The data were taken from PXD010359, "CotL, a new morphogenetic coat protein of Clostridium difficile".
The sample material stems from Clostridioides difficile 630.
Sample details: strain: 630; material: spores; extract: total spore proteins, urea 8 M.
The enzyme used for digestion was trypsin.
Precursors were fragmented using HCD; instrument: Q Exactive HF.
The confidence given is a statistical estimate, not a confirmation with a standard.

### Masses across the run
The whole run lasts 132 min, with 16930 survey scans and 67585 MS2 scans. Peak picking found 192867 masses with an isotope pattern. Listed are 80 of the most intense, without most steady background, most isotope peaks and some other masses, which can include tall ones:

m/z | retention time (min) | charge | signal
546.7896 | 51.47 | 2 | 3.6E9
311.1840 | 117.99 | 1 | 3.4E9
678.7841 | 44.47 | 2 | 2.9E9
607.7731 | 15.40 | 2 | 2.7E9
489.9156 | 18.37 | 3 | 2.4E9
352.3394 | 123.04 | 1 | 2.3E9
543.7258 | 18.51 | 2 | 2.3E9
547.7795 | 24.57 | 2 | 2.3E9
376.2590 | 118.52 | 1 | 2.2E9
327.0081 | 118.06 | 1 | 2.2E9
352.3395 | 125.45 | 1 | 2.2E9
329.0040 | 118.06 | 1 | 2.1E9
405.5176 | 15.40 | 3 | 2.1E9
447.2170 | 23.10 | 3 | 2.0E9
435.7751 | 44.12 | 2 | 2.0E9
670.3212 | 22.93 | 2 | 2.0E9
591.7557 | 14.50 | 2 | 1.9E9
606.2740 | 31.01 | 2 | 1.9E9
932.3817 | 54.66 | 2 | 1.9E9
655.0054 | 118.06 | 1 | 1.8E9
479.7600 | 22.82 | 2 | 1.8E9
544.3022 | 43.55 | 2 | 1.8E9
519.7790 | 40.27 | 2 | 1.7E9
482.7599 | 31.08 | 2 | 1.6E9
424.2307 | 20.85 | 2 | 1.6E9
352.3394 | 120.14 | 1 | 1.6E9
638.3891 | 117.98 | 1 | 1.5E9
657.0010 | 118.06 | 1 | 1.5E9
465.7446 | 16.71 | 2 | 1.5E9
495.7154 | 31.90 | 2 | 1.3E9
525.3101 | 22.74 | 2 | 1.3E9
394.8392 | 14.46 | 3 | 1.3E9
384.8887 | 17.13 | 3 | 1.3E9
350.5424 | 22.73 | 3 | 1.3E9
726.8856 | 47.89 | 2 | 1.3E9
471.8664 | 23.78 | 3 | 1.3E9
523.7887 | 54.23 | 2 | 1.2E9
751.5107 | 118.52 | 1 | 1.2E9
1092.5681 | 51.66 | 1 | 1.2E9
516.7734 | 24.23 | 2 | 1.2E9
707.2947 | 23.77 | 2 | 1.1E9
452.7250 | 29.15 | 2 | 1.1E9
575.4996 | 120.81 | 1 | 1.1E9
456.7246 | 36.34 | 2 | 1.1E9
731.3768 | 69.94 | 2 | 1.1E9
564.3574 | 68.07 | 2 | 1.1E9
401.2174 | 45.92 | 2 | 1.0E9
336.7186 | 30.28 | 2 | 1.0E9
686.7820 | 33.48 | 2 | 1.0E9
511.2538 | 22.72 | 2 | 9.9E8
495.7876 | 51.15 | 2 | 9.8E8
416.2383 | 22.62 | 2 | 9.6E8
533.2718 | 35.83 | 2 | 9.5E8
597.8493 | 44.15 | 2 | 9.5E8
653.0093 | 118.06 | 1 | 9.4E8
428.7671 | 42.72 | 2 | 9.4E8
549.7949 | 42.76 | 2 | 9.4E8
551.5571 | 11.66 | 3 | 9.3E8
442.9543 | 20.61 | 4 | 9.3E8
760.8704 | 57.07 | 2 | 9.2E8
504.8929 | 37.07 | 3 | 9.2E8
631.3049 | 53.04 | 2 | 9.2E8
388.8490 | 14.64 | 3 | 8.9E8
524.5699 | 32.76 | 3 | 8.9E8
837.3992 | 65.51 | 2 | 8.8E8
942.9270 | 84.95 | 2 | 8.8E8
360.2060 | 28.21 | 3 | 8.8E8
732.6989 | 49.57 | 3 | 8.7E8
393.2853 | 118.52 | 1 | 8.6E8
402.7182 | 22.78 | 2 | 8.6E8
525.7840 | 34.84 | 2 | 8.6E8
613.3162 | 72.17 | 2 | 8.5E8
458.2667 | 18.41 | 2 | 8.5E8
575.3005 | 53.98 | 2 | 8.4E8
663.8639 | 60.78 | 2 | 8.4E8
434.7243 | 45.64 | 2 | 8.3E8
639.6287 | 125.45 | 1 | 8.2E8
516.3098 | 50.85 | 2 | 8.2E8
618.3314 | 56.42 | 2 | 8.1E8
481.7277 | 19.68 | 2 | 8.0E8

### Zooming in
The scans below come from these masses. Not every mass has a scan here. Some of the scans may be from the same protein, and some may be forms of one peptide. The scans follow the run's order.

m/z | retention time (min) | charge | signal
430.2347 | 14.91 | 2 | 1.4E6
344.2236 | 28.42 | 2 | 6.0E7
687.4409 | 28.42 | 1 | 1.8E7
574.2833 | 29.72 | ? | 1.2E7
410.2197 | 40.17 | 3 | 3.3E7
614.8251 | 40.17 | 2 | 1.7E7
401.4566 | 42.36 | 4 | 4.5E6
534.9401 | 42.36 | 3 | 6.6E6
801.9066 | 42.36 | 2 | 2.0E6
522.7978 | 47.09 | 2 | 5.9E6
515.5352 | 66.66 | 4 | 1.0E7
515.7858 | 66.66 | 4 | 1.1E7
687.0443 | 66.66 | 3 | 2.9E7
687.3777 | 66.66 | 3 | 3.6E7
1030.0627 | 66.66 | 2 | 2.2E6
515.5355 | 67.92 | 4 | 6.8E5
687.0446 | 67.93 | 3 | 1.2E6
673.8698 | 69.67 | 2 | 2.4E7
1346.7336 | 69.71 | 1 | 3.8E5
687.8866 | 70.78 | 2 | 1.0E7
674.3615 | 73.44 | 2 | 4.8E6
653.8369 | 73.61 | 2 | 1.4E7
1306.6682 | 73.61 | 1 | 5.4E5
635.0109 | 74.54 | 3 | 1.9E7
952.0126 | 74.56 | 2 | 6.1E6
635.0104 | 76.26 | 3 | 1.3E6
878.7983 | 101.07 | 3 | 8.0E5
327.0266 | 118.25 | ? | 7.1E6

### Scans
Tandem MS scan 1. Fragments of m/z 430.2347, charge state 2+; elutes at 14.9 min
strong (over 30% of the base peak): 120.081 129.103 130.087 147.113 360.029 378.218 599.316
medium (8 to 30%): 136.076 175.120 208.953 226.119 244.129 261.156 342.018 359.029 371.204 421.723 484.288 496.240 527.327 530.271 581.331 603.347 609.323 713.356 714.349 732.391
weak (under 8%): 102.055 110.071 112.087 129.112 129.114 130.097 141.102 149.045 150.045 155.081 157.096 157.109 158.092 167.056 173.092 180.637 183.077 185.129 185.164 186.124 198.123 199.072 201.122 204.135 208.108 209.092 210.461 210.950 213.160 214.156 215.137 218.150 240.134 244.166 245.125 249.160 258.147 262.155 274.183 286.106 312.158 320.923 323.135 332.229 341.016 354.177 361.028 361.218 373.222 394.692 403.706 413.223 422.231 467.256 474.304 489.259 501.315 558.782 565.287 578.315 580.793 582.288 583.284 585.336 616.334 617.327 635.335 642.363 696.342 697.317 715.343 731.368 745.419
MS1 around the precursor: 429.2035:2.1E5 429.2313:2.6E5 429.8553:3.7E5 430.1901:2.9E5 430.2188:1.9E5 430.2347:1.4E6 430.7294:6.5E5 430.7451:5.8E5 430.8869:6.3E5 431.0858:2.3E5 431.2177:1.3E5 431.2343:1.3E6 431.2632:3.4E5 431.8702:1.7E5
Peak identities: 147.113 y1, 261.156 y2, 371.204 b3, 484.288 b4, 599.316 b5, 713.356 b6, 129.103 y1-H2O, 130.087 y1-NH3, 244.129 y2-NH3, 354.177 b3-NH3, 582.288 b5-NH3, 129.114 a1, 421.723 p-NH3++, 112.087 Imm-R-NH3
Match: RVDLDNK, weak, 45%; or other, weak, 55%

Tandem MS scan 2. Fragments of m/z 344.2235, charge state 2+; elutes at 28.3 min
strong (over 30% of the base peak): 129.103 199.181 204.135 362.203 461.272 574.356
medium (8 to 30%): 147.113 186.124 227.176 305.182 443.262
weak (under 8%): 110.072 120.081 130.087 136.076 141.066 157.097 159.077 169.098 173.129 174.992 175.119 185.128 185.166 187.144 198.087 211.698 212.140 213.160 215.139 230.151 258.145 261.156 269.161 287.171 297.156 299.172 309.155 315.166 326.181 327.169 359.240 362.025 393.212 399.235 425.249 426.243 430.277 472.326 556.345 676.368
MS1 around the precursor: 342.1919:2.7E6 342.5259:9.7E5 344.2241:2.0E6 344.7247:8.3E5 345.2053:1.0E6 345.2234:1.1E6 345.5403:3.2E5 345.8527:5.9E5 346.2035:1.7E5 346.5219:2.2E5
Peak identities: 147.113 y1, 204.135 y2, 305.182 y3, 362.203 y4, 461.272 y5, 574.356 y6, 227.176 b2, 129.103 y1-H2O, 130.087 y1-NH3, 186.124 y2-H2O, 287.171 y3-H2O, 443.262 y5-H2O, 556.345 y6-H2O, 199.181 a2, 141.066 internal GT-H2O, 157.097 internal VG, 159.077 internal GT, 185.166 internal LV-CO, 213.160 internal LV, 258.145 internal VGT, 315.166 internal VGTG
Match: LLVGTGK, very strong, 99%

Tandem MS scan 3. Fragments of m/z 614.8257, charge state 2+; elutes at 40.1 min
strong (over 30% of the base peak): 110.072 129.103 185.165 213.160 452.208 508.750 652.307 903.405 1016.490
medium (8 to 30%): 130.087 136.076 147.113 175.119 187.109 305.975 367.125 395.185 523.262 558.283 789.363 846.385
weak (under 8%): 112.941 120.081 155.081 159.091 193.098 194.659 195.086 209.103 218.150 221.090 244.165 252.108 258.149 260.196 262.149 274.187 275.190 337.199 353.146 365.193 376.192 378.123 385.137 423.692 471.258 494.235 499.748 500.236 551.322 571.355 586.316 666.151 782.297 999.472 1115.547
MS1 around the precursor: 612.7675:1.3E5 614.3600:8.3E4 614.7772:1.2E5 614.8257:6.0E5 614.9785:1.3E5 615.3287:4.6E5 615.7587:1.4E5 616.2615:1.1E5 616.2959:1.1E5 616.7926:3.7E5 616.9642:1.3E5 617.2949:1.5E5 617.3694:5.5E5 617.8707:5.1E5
Peak identities: 175.119 y1, 262.149 y2, 376.192 y3, 523.262 y4, 652.307 y5, 789.363 y6, 395.185 y6++, 846.385 y7, 423.692 y7++, 903.405 y8, 452.208 y8++, 1016.490 y9, 508.750 y9++, 1115.547 y10, 558.283 y10++, 213.160 b2, 999.472 y9-NH3, 499.748 y9-H2O++, 500.236 y9-NH3++, 185.165 a2, 195.086 internal GH, 252.108 internal GGH, 365.193 internal LGGH, 110.072 Imm-H, 120.081 Imm-F
Match: LVLGGHEFNSR, very strong, 99%

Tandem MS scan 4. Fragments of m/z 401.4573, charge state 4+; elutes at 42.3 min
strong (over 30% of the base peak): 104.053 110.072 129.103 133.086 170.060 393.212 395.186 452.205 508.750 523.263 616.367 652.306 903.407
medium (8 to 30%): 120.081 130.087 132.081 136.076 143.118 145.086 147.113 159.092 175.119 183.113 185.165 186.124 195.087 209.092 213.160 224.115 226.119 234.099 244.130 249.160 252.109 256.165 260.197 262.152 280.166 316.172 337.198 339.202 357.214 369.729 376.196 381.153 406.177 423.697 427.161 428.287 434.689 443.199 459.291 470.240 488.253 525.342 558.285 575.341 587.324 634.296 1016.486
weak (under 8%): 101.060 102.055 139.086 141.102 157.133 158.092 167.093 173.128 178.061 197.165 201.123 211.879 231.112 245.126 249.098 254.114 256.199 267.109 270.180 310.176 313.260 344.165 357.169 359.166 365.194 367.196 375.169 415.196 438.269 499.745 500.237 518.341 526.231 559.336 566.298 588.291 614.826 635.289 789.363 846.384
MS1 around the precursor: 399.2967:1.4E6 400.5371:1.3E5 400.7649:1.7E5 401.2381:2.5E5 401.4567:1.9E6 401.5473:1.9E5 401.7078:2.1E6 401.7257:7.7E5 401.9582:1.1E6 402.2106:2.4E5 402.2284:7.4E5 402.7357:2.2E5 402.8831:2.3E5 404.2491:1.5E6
Against scan 3, this peptide measures about 374.16 Da heavier. The peaks in common include scan 3's y6++, y7, y7++, y8, y8++, y9, y9++ and y10++. Moved by the same mass: scan 3's b2 to 587.324 (b5 here).
Peak identities: 175.119 y1, 262.152 y2, 376.196 y3, 523.263 y4, 652.306 y5, 789.363 y6, 395.186 y6++, 846.384 y7, 423.697 y7++, 903.407 y8, 452.205 y8++, 1016.486 y9, 508.750 y9++, 558.285 y10++, 614.826 y11++, 375.169 b3, 488.253 b4, 587.324 b5, 158.092 y1-NH3, 245.126 y2-NH3, 359.166 y3-NH3, 634.296 y5-H2O, 443.199 y8-H2O++, 499.745 y9-H2O++, 500.237 y9-NH3++, 470.240 b4-H2O, 167.093 internal GH-CO, 185.165 internal LV-CO, 195.087 internal GH, 213.160 internal LV, 244.130 internal DK, 249.098 internal HE-H2O, 252.109 internal GGH, 267.109 internal HE, 270.180 internal VLG, 357.214 internal DKL, 365.194 internal LGGH, 381.153 internal GGHE, 102.055 Imm-E, 104.053 Imm-M, 110.072 Imm-H, 120.081 Imm-F
Match: MDKLVLGGHEFNSR, very strong, 99%

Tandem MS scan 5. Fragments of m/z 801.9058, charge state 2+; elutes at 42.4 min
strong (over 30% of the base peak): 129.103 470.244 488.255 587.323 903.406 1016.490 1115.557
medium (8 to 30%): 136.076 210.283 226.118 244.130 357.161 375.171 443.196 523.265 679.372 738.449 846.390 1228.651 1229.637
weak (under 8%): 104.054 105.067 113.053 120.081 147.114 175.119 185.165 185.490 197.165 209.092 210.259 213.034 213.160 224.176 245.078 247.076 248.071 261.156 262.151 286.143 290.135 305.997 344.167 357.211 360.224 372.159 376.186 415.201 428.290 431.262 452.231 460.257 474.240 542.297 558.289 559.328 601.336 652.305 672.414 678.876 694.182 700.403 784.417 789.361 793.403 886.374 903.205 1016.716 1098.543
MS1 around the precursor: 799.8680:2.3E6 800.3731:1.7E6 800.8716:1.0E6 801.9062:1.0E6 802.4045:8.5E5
Same neutral mass as scan 4, at another charge and at about the same time. Shared peaks include that scan's y2, y4, y5, y6, y7, y8, y9 and y10++.
Peak identities: 175.119 y1, 262.151 y2, 523.265 y4, 652.305 y5, 789.361 y6, 846.390 y7, 903.406 y8, 1016.490 y9, 1115.557 y10, 558.289 y10++, 1228.651 y11, 678.876 y12++, 247.076 b2, 375.171 b3, 488.255 b4, 587.323 b5, 700.403 b6, 886.374 y8-NH3, 443.196 y8-H2O++, 1098.543 y10-NH3, 357.161 b3-H2O, 470.244 b4-H2O, 460.257 a4, 559.328 a5, 672.414 a6, 793.403 p-NH3++, 185.165 internal LV-CO, 213.160 internal LV, 244.130 internal DK, 357.211 internal DKL, 104.054 Imm-M, 120.081 Imm-F
Match: MDKLVLGGHEFNSR, very strong, 99%

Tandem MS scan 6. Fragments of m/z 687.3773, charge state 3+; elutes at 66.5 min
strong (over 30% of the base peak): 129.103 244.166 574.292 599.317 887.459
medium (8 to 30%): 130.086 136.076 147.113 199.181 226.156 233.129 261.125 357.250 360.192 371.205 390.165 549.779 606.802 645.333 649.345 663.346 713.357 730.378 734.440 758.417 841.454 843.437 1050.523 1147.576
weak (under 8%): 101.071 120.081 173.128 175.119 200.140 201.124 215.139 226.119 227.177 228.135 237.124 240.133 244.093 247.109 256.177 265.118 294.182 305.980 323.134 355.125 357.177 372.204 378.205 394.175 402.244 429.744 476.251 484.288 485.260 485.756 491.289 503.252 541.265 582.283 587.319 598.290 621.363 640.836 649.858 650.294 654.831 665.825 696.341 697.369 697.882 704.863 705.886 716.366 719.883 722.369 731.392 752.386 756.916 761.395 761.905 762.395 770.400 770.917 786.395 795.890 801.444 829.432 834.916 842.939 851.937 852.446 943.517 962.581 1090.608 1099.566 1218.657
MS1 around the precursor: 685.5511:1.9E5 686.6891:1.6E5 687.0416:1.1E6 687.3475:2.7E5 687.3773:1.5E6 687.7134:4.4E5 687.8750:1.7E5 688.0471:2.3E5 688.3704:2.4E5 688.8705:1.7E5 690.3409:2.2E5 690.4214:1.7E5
Peak identities: 147.113 y1, 244.166 y2, 357.250 y3, 621.363 y5, 734.440 y6, 1090.608 y9, 1218.657 y10, 256.177 b2, 371.205 b3, 484.288 b4, 599.317 b5, 713.357 b6, 357.177 b6++, 841.454 b7, 485.260 b8++, 549.779 b9++, 606.802 b10++, 663.346 b11++, 719.883 b12++, 770.400 b13++, 851.937 b14++, 129.103 y1-H2O, 130.086 y1-NH3, 226.156 y2-H2O, 120.081 b2-NH3++, 582.283 b5-NH3, 696.341 b6-NH3, 476.251 b8-H2O++, 541.265 b9-NH3++, 598.290 b10-NH3++, 654.831 b11-NH3++, 761.395 b13-H2O++, 761.905 b13-NH3++, 842.939 b14-H2O++, 843.437 b14-NH3++, 199.181 internal IL-CO, 200.140 internal NI-CO, 215.139 internal LT, 227.177 internal IL, 228.135 internal NI, 237.124 internal TY-CO, 244.093 internal EN, 247.109 internal TY-H2O, 265.118 internal TY, 360.192 internal LTY-H2O, 378.205 internal LTY, 491.289 internal ILTY, 101.071 Imm-Q, 136.076 Imm-Y, 852.446 b14++ iso1
Match: RVDLDNKQENILTYIPK at M+1, very strong, 99%

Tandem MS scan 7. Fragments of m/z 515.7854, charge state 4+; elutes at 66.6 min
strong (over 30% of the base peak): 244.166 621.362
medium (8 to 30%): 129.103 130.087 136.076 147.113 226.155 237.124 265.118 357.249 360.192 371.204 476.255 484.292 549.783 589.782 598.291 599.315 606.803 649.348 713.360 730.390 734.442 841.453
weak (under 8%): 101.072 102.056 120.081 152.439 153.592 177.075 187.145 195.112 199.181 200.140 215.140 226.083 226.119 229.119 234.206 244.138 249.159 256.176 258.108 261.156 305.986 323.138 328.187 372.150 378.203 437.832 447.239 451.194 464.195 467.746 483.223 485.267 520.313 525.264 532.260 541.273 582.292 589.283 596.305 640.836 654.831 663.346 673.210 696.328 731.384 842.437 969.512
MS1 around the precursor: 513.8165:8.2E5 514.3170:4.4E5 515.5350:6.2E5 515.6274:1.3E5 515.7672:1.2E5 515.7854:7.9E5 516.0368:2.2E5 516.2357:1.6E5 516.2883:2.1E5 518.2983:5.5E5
Peak identities: 147.113 y1, 244.166 y2, 357.249 y3, 520.313 y4, 621.362 y5, 734.442 y6, 256.176 b2, 371.204 b3, 484.292 b4, 599.315 b5, 713.360 b6, 841.453 b7, 969.512 b8, 485.267 b8++, 549.783 b9++, 606.803 b10++, 663.346 b11++, 129.103 y1-H2O, 130.087 y1-NH3, 226.155 y2-H2O, 582.292 b5-NH3, 696.328 b6-NH3, 476.255 b8-H2O++, 541.273 b9-NH3++, 598.291 b10-NH3++, 654.831 b11-NH3++, 187.145 internal LT-CO, 215.140 internal LT, 229.119 internal DL, 237.124 internal TY-CO, 258.108 internal QE, 265.118 internal TY, 328.187 internal VDL, 360.192 internal LTY-H2O, 372.150 internal QEN, 378.203 internal LTY, 101.072 Imm-Q, 102.056 Imm-E, 136.076 Imm-Y
Match: RVDLDNKQENILTYIPK at M+1, very strong, 99%

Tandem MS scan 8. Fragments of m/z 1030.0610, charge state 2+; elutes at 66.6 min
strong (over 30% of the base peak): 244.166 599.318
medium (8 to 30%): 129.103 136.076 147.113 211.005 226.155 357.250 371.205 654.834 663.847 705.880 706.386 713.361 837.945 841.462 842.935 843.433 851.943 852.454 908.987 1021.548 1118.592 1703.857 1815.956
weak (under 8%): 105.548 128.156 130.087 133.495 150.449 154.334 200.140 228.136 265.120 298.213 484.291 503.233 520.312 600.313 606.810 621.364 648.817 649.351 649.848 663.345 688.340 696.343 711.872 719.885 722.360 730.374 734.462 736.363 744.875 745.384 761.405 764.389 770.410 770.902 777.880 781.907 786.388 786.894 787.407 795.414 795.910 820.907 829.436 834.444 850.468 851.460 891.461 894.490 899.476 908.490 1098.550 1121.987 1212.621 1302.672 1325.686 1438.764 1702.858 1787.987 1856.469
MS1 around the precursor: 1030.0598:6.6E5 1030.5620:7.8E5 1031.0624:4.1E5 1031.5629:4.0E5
Peak identities: 147.113 y1, 244.166 y2, 357.250 y3, 520.312 y4, 621.364 y5, 371.205 b3, 484.291 b4, 599.318 b5, 713.361 b6, 841.462 b7, 1098.550 b9, 606.810 b10++, 1325.686 b11, 663.345 b11++, 1438.764 b12, 719.885 b12++, 770.410 b13++, 1702.858 b14, 851.943 b14++, 1815.956 b15, 908.490 b15++, 129.103 y1-H2O, 130.087 y1-NH3, 226.155 y2-H2O, 696.343 b6-NH3, 654.834 b11-NH3++, 761.405 b13-H2O++, 842.935 b14-H2O++, 843.433 b14-NH3++, 899.476 b15-H2O++, 1021.548 p-NH3++, 200.140 internal NI-CO, 228.136 internal NI, 265.120 internal TY, 136.076 Imm-Y, 1703.857 b14 iso1
Match: RVDLDNKQENILTYIPK, very strong, 99%

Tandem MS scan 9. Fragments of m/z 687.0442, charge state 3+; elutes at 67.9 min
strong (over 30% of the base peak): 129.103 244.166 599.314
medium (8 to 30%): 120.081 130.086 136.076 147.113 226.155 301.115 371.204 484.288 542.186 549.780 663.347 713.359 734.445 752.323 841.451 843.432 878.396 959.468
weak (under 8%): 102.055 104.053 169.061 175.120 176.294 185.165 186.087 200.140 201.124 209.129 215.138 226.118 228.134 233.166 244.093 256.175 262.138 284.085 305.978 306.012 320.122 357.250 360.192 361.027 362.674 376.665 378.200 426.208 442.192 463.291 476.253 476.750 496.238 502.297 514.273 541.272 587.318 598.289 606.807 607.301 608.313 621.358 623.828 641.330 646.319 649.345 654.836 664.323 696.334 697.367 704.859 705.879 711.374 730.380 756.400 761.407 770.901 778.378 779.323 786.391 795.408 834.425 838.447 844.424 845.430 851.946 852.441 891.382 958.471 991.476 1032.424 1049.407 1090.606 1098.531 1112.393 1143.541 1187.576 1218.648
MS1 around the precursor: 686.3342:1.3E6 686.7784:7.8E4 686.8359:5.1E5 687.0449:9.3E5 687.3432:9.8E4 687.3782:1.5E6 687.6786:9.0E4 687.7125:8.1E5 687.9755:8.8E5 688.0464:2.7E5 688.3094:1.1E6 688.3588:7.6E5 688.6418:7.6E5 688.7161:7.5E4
The same neutral mass as scan 8, at another charge. Recurring here: scan 8's b7, b10++, b11++, b14++, y1, y2, y3 and y5.
Peak identities: 147.113 y1, 244.166 y2, 357.250 y3, 621.358 y5, 734.445 y6, 1090.606 y9, 256.175 b2, 371.204 b3, 484.288 b4, 599.314 b5, 713.359 b6, 841.451 b7, 549.780 b9++, 606.807 b10++, 663.347 b11++, 851.946 b14++, 129.103 y1-H2O, 130.086 y1-NH3, 226.155 y2-H2O, 120.081 b2-NH3++, 696.334 b6-NH3, 476.253 b8-H2O++, 476.750 b8-NH3++, 541.272 b9-NH3++, 598.289 b10-NH3++, 654.836 b11-NH3++, 711.374 b12-NH3++, 761.407 b13-H2O++, 843.432 b14-NH3++, 200.140 internal NI-CO, 215.138 internal LT, 228.134 internal NI, 244.093 internal EN, 360.192 internal LTY-H2O, 378.200 internal LTY, 102.055 Imm-E, 136.076 Imm-Y, 852.441 b14++ iso1
Match: RVDLDNKQENILTYIPK, very strong, 99%
Likely interfering peptide: HM[Oxidation]PC[Carbamidomethyl]PLMSTIVDDC[Carbamidomethyl]IEK/3 at m/z 687.98, with 542.186 b4, 752.323 b6, 779.323 y6, 878.396 y7, 991.476 y8

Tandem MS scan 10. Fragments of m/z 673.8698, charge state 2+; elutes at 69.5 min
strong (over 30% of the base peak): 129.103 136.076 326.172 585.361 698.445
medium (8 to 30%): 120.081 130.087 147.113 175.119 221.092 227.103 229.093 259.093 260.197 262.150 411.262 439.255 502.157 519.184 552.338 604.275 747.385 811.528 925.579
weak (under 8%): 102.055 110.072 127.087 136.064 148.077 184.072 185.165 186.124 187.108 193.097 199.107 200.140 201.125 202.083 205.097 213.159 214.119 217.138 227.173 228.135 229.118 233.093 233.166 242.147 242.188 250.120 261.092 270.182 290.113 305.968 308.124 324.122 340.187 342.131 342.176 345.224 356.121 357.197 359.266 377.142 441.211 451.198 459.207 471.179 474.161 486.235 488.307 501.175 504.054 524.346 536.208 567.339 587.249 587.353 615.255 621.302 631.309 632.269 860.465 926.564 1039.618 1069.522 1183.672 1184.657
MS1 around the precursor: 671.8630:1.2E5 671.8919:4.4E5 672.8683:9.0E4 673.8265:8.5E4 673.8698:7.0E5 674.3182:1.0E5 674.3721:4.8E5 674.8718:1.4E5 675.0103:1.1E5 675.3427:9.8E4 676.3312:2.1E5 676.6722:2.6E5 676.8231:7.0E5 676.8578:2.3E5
Peak identities: 147.113 y1, 260.197 y2, 359.266 y3, 488.307 y4, 585.361 y5, 698.445 y6, 811.528 y7, 925.579 y8, 1039.618 y9, 1183.672 y11, 221.092 b2, 308.124 b3, 536.208 b5, 129.103 y1-H2O, 130.087 y1-NH3, 242.188 y2-H2O, 290.113 b3-H2O, 519.184 b5-NH3, 632.269 b6-NH3, 1069.522 b10-H2O, 193.097 a2, 184.072 internal SN-H2O, 185.165 internal VI-CO, 199.107 internal PE-CO, 200.140 internal NI-CO, 201.125 internal EV-CO, 202.083 internal SN, 213.159 internal VI, 227.103 internal PE, 227.173 internal IL, 228.135 internal NI, 229.093 internal NN, 229.118 internal EV, 326.172 internal PEV, 340.187 internal LPE, 342.176 internal NNI, 439.255 internal LPEV, 102.055 Imm-E, 136.076 Imm-Y
Match: YGSNNILPEVIK, very strong, 99%

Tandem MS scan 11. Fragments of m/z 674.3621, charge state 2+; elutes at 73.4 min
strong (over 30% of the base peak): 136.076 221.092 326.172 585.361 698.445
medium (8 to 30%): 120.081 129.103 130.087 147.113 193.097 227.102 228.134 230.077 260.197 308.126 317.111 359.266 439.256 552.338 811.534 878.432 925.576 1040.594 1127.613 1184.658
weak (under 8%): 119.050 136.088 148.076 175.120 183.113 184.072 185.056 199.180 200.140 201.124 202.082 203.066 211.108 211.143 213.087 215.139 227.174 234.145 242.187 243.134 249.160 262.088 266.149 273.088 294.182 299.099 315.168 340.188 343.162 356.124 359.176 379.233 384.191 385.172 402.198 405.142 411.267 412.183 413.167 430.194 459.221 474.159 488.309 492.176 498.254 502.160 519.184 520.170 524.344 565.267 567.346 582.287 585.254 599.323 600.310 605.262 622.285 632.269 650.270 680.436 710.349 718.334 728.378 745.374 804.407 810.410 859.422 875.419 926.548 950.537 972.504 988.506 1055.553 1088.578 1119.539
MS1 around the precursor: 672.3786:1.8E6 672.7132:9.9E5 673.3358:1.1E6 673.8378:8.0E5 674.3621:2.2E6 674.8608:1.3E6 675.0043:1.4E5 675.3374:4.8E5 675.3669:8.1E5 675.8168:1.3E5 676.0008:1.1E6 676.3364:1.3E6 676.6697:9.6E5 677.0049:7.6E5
Against scan 10, the neutral mass is about 0.98 Da heavier. Recurring here: that scan's y1, y2, y3, y4, y5, y6, y7 and y8. Shifted by that mass: that scan's y9 to 1040.594, y11 to 1184.658.
Peak identities: 147.113 y1, 260.197 y2, 359.266 y3, 488.309 y4, 585.361 y5, 698.445 y6, 811.534 y7, 925.576 y8, 1040.594 y9, 1184.658 y11, 221.092 b2, 308.126 b3, 650.270 b6, 129.103 y1-H2O, 130.087 y1-NH3, 242.187 y2-H2O, 567.346 y5-H2O, 680.436 y6-H2O, 405.142 b4-H2O, 519.184 b5-H2O, 520.170 b5-NH3, 632.269 b6-H2O, 193.097 a2, 622.285 a6, 185.056 internal SN[Deamidated]-H2O, 199.180 internal IL-CO, 200.140 internal NI-CO, 202.082 internal N[Deamidated]N-CO, 203.066 internal SN[Deamidated], 211.143 internal LP, 227.102 internal PE, 227.174 internal IL, 228.134 internal NI, 230.077 internal N[Deamidated]N, 299.099 internal SN[Deamidated]N-H2O, 317.111 internal SN[Deamidated]N, 326.172 internal PEV, 340.188 internal LPE, 343.162 internal N[Deamidated]NI, 430.194 internal SN[Deamidated]NI, 439.256 internal LPEV, 136.076 Imm-Y
Match: YGSN[Deamidated]NILPEVIK, moderate, 75%; or YGSNN[Deamidated]ILPEVIK, very weak, 20%

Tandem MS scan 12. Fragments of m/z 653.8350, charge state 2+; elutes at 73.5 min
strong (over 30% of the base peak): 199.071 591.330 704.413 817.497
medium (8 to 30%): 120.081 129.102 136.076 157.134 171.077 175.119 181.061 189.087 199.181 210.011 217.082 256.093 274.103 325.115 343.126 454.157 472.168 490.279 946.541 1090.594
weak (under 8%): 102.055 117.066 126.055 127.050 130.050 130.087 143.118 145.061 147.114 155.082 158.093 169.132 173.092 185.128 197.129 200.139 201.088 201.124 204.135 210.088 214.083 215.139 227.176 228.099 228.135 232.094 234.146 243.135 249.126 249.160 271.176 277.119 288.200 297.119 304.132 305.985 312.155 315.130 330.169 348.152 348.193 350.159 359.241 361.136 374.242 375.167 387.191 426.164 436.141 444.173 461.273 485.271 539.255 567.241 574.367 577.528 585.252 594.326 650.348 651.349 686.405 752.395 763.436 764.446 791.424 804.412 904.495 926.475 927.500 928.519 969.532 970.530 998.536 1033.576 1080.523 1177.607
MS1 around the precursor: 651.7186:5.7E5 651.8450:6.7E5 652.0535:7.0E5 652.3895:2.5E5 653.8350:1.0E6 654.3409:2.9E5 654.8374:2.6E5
Peak identities: 175.119 y1, 288.200 y2, 359.241 y3, 490.279 y4, 591.330 y5, 704.413 y6, 817.497 y7, 946.541 y8, 1033.576 y9, 1090.594 y10, 217.082 b2, 274.103 b3, 361.136 b4, 158.093 y1-NH3, 271.176 y2-NH3, 686.405 y6-H2O, 199.071 b2-H2O, 256.093 b3-H2O, 343.126 b4-H2O, 472.168 b5-H2O, 585.252 b6-H2O, 102.055 a1, 189.087 a2, 117.066 internal SG-CO, 127.050 internal SG-H2O, 145.061 internal SG, 157.134 internal AL-CO, 185.128 internal AL, 197.129 internal IT-H2O, 199.181 internal II-CO, 214.083 internal SGS-H2O, 215.139 internal IT, 227.176 internal II, 232.094 internal SGS, 243.135 internal EI, 304.132 internal TMA, 312.155 internal SEI-H2O, 330.169 internal SEI, 387.191 internal GSEI
Match: ESGSEIITMALR, very strong, 99%

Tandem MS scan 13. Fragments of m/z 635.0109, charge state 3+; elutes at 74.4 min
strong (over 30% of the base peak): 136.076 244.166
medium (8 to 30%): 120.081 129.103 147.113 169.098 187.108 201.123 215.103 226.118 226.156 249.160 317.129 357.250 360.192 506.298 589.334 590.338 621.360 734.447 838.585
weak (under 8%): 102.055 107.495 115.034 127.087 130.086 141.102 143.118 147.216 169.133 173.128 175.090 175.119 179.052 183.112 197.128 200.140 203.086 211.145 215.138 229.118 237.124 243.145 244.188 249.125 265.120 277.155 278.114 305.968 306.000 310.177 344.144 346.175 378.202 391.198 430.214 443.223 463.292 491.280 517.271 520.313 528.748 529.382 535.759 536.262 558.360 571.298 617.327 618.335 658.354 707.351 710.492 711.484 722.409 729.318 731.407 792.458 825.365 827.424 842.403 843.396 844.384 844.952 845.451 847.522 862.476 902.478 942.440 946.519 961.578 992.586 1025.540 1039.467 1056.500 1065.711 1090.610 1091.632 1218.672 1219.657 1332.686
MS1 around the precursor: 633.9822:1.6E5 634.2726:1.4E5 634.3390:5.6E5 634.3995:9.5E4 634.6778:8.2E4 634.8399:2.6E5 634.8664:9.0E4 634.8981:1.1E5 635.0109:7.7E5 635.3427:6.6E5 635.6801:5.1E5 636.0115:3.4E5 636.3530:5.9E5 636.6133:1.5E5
Against scan 8, this peptide measures about 156.10 Da lighter. Shared peaks include that scan's y1, y2, y3, y4 and y5. Moved by the same mass, divided by the ion's charge: that scan's b3 to 215.103 (b2 here), b9 to 942.440 (b8 here), b10++ to 528.748 (b9++ here).
Peak identities: 147.113 y1, 244.166 y2, 357.250 y3, 520.313 y4, 621.360 y5, 734.447 y6, 847.522 y7, 961.578 y8, 1090.610 y9, 1218.672 y10, 844.952 y14++, 902.478 y15++, 215.103 b2, 942.440 b8, 1056.500 b9, 528.748 b9++, 129.103 y1-H2O, 130.086 y1-NH3, 226.156 y2-H2O, 310.177 b3-H2O, 1039.467 b9-NH3, 187.108 a2, 197.128 internal LT-H2O, 201.123 internal DL-CO, 211.145 internal IP, 215.138 internal LT, 229.118 internal DL, 237.124 internal TY-CO, 243.145 internal NK, 249.160 internal YI-CO, 265.120 internal TY, 277.155 internal YI, 344.144 internal DLD, 360.192 internal LTY-H2O, 378.202 internal LTY, 102.055 Imm-E, 136.076 Imm-Y, 845.451 y14++ iso1
Match: VDLDNKQENILTYIPK, very strong, 99%
Likely interfering peptide: AMNLPLVIIRK/2 at m/z 634.40, with 203.086 b2, 317.129 b3, 430.214 b4, 529.382 y4, 838.585 y7, 1065.711 y9

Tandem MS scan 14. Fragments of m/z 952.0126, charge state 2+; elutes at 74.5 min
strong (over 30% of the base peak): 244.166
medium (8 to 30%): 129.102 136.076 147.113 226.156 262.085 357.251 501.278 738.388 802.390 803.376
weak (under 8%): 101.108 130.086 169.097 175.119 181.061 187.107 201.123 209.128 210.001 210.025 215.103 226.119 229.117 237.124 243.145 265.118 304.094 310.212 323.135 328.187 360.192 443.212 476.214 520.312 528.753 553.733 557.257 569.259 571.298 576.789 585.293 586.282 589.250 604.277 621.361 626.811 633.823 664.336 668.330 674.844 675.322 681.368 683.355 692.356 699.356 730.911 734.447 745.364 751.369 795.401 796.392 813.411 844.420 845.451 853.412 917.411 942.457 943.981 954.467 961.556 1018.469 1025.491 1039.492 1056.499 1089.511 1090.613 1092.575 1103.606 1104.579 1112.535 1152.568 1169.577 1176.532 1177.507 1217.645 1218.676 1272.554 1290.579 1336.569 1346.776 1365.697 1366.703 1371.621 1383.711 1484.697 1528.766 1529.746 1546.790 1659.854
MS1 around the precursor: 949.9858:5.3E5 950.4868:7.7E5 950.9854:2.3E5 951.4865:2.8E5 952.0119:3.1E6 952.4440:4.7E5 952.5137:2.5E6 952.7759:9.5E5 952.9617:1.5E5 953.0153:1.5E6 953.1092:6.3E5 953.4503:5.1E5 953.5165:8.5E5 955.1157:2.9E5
The same neutral mass as scan 13, at another charge and at about the same time. The peaks in common include scan 13's y1, y2, y3, y4, y5, y6, y9 and y10.
Peak identities: 147.113 y1, 244.166 y2, 357.251 y3, 520.312 y4, 621.361 y5, 734.447 y6, 1090.613 y9, 1218.676 y10, 1346.776 y11, 730.911 y12++, 215.103 b2, 328.187 b3, 443.212 b4, 557.257 b5, 813.411 b7, 942.457 b8, 1056.499 b9, 528.753 b9++, 1169.577 b10, 585.293 b10++, 1383.711 b12, 692.356 b12++, 1546.790 b13, 1659.854 b14, 129.102 y1-H2O, 130.086 y1-NH3, 226.156 y2-H2O, 668.330 b6-NH3, 795.401 b7-H2O, 796.392 b7-NH3, 1152.568 b10-NH3, 576.789 b10-NH3++, 1365.697 b12-H2O, 1366.703 b12-NH3, 683.355 b12-H2O++, 1528.766 b13-H2O, 1529.746 b13-NH3, 187.107 a2, 201.123 internal DL-CO, 229.117 internal DL, 237.124 internal TY-CO, 243.145 internal NK, 265.118 internal TY, 101.108 Imm-K, 136.076 Imm-Y
Match: VDLDNKQENILTYIPK, very strong, 99%

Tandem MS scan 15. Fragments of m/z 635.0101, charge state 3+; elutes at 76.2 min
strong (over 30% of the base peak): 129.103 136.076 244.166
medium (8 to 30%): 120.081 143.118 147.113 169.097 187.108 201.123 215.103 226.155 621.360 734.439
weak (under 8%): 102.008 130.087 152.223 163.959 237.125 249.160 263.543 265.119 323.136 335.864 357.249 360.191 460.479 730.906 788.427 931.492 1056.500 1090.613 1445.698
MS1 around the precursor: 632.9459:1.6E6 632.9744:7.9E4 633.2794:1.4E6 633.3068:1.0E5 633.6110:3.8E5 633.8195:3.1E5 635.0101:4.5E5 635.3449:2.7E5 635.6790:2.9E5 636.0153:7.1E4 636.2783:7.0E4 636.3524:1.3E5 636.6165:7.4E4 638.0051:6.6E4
The same neutral mass as scan 14, at another charge, but 2 min later. Shared peaks include that scan's b9, y1, y2, y3, y5, y6, y9 and y12++.
Peak identities: 147.113 y1, 244.166 y2, 357.249 y3, 621.360 y5, 734.439 y6, 1090.613 y9, 730.906 y12++, 788.427 y13++, 215.103 b2, 1056.500 b9, 129.103 y1-H2O, 130.087 y1-NH3, 226.155 y2-H2O, 187.108 a2, 237.125 internal TY-CO, 265.119 internal TY, 136.076 Imm-Y
Match: VDLDNKQENILTYIPK, very strong, 99%

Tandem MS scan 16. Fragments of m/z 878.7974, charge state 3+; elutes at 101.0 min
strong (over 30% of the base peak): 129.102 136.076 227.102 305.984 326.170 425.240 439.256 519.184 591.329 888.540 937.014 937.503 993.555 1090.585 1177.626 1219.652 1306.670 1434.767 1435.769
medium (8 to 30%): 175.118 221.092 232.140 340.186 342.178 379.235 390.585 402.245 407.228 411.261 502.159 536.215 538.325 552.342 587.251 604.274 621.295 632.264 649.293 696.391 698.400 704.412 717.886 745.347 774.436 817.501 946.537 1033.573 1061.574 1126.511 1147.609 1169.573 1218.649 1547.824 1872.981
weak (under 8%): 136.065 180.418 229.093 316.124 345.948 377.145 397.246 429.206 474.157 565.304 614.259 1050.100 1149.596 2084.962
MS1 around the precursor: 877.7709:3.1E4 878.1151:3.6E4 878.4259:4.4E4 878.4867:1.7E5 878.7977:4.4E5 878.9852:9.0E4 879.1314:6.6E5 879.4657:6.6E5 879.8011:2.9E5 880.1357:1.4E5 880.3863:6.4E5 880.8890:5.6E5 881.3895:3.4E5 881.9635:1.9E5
Compared with scan 10, this peptide measures about 1287.65 Da heavier. Shared peaks include that scan's b2 and b5. Moved by the same mass: that scan's y1 to 1434.767 (y13 here), y2 to 1547.824 (y14 here), y5 to 1872.981 (y17 here).
Peak identities: 175.118 y1, 591.329 y5, 704.412 y6, 817.501 y7, 946.537 y8, 1033.573 y9, 1090.585 y10, 1177.626 y11, 1306.670 y12, 1434.767 y13, 717.886 y13++, 1547.824 y14, 774.436 y14++, 1872.981 y17, 937.014 y17++, 993.555 y18++, 1050.100 y19++, 221.092 b2, 536.215 b5, 649.293 b6, 519.184 b5-NH3, 632.264 b6-NH3, 745.347 b7-NH3, 227.102 internal PE, 229.093 internal NN, 316.124 internal SNN, 326.170 internal PEV, 340.186 internal LPE, 342.178 internal NNI, 439.256 internal LPEV, 696.391 internal PEVIKE, 136.076 Imm-Y, 1435.769 y13 iso1
Match: YGSNNILPEVIKESGSEIITMALR, very strong, 99%

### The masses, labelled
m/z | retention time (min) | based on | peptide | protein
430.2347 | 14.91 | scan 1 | RVDLDNK (only a guess) | thiG, if the peptide is right
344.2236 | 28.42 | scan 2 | LLVGTGK | thiG
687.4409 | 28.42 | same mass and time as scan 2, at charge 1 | LLVGTGK | thiG
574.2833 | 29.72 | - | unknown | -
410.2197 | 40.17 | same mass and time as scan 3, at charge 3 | LVLGGHEFNSR | thiG
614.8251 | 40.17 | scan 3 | LVLGGHEFNSR | thiG
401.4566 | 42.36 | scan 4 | MDKLVLGGHEFNSR | thiG
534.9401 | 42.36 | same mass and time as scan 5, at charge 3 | MDKLVLGGHEFNSR | thiG
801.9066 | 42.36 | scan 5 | MDKLVLGGHEFNSR | thiG
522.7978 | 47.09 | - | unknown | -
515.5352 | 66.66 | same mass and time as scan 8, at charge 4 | RVDLDNKQENILTYIPK | thiG
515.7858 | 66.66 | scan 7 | RVDLDNKQENILTYIPK at M+1 | thiG
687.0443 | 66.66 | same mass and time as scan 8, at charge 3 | RVDLDNKQENILTYIPK | thiG
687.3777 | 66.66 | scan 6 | RVDLDNKQENILTYIPK at M+1 | thiG
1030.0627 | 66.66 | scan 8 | RVDLDNKQENILTYIPK | thiG
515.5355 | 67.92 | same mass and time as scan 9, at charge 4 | RVDLDNKQENILTYIPK | thiG
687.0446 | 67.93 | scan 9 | RVDLDNKQENILTYIPK | thiG
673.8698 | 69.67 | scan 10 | YGSNNILPEVIK | thiG
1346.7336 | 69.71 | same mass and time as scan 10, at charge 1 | YGSNNILPEVIK | thiG
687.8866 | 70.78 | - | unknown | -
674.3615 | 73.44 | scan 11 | YGSN[Deamidated]NILPEVIK (site uncertain) | thiG
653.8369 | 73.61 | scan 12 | ESGSEIITMALR | thiG
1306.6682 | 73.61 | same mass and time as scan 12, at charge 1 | ESGSEIITMALR | thiG
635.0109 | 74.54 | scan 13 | VDLDNKQENILTYIPK | thiG
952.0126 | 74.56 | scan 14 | VDLDNKQENILTYIPK | thiG
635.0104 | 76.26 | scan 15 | VDLDNKQENILTYIPK | thiG
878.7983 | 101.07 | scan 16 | YGSNNILPEVIKESGSEIITMALR | thiG
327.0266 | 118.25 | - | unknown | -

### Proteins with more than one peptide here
- Scans 2, 3, 4, 5, 6, 7, 8, 9, 10, 11, 12, 13, 14, 15 and 16: 8 peptides of Thiazole synthase (thiG, Q186R1). These scans cover residues 1-62 of its 256 residues. Scan 1 may belong here too.